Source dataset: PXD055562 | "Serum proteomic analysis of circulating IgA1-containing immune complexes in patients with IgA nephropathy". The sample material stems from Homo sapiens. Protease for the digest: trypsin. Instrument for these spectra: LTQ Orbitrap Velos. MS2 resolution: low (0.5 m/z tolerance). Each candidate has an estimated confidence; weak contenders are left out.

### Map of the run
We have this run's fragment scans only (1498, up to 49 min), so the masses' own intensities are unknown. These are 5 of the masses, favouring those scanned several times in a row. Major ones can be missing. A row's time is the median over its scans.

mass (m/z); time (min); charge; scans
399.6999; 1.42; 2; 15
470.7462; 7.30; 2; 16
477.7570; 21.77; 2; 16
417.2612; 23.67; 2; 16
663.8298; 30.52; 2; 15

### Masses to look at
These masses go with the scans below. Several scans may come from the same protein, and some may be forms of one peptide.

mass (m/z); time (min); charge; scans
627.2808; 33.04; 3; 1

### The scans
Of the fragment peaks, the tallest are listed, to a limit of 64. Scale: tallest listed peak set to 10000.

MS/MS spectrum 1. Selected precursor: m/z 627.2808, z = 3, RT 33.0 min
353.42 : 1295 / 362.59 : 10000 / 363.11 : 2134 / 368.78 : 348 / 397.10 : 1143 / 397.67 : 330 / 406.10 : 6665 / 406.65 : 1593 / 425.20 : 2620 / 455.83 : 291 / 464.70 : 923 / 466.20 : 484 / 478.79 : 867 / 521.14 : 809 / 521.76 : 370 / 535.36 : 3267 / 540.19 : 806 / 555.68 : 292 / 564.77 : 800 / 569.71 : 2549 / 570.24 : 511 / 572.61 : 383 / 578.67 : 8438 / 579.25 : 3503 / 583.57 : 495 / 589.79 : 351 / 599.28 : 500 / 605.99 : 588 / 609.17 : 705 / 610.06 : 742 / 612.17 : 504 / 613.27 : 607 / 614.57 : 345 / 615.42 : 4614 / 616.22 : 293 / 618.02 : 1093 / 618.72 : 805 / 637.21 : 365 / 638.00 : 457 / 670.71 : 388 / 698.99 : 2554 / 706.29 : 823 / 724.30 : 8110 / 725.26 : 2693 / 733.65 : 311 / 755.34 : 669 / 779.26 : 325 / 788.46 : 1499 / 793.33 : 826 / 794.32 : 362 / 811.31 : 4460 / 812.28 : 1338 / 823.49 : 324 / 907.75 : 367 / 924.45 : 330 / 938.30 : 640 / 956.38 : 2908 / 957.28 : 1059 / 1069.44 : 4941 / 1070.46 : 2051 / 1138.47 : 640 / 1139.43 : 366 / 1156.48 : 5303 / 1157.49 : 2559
Best candidate: QLQEAEQEMEEMKEK 20%; else ISGGGGGGKGGGGGGAGDGTEC[Carbamidomethyl]R isolated at M+2 15%
Interpreted peaks (best match):
353.42 : 1295 "unassigned" / 362.59 : 10000 "unassigned" / 363.11 : 2134 "unassigned" / 368.78 : 348 "unassigned" / 397.10 : 1143 "y6++" / 397.67 : 330 "unassigned" / 406.10 : 6665 "unassigned" / 406.65 : 1593 "unassigned" / 425.20 : 2620 "unassigned" / 455.83 : 291 "unassigned" / 464.70 : 923 "unassigned" / 466.20 : 484 "unassigned" / 478.79 : 867 "b8++" / 521.14 : 809 "unassigned" / 521.76 : 370 "unassigned" / 535.36 : 3267 "y4" / 540.19 : 806 "unassigned" / 555.68 : 292 "unassigned" / 564.77 : 800 "unassigned" / 569.71 : 2549 "unassigned" / 570.24 : 511 "b5" / 572.61 : 383 "unassigned" / 578.67 : 8438 "unassigned" / 579.25 : 3503 "unassigned" / 583.57 : 495 "unassigned" / 589.79 : 351 "unassigned" / 599.28 : 500 "unassigned" / 605.99 : 588 "unassigned" / 609.17 : 705 "unassigned" / 610.06 : 742 "unassigned" / 612.17 : 504 "unassigned" / 613.27 : 607 "unassigned" / 614.57 : 345 "unassigned" / 615.42 : 4614 "unassigned" / 616.22 : 293 "unassigned" / 618.02 : 1093 "unassigned" / 618.72 : 805 "unassigned" / 637.21 : 365 "unassigned" / 638.00 : 457 "unassigned" / 670.71 : 388 "unassigned" / 698.99 : 2554 "unassigned" / 706.29 : 823 "unassigned" / 724.30 : 8110 "unassigned" / 725.26 : 2693 "unassigned" / 733.65 : 311 "unassigned" / 755.34 : 669 "unassigned" / 779.26 : 325 "unassigned" / 788.46 : 1499 "unassigned" / 793.33 : 826 "y6" / 794.32 : 362 "y6 isotope" / 811.31 : 4460 "unassigned" / 812.28 : 1338 "unassigned" / 823.49 : 324 "unassigned" / 907.75 : 367 "unassigned" / 924.45 : 330 "y7" / 938.30 : 640 "unassigned" / 956.38 : 2908 "b8" / 957.28 : 1059 "b8 isotope" / 1069.44 : 4941 "b9-H2O" / 1070.46 : 2051 "b9-H2O isotope" / 1138.47 : 640 "unassigned" / 1139.43 : 366 "unassigned" / 1156.48 : 5303 "unassigned" / 1157.49 : 2559 "unassigned"

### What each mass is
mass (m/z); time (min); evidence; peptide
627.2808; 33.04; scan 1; QLQEAEQEMEEMKEK (only a guess)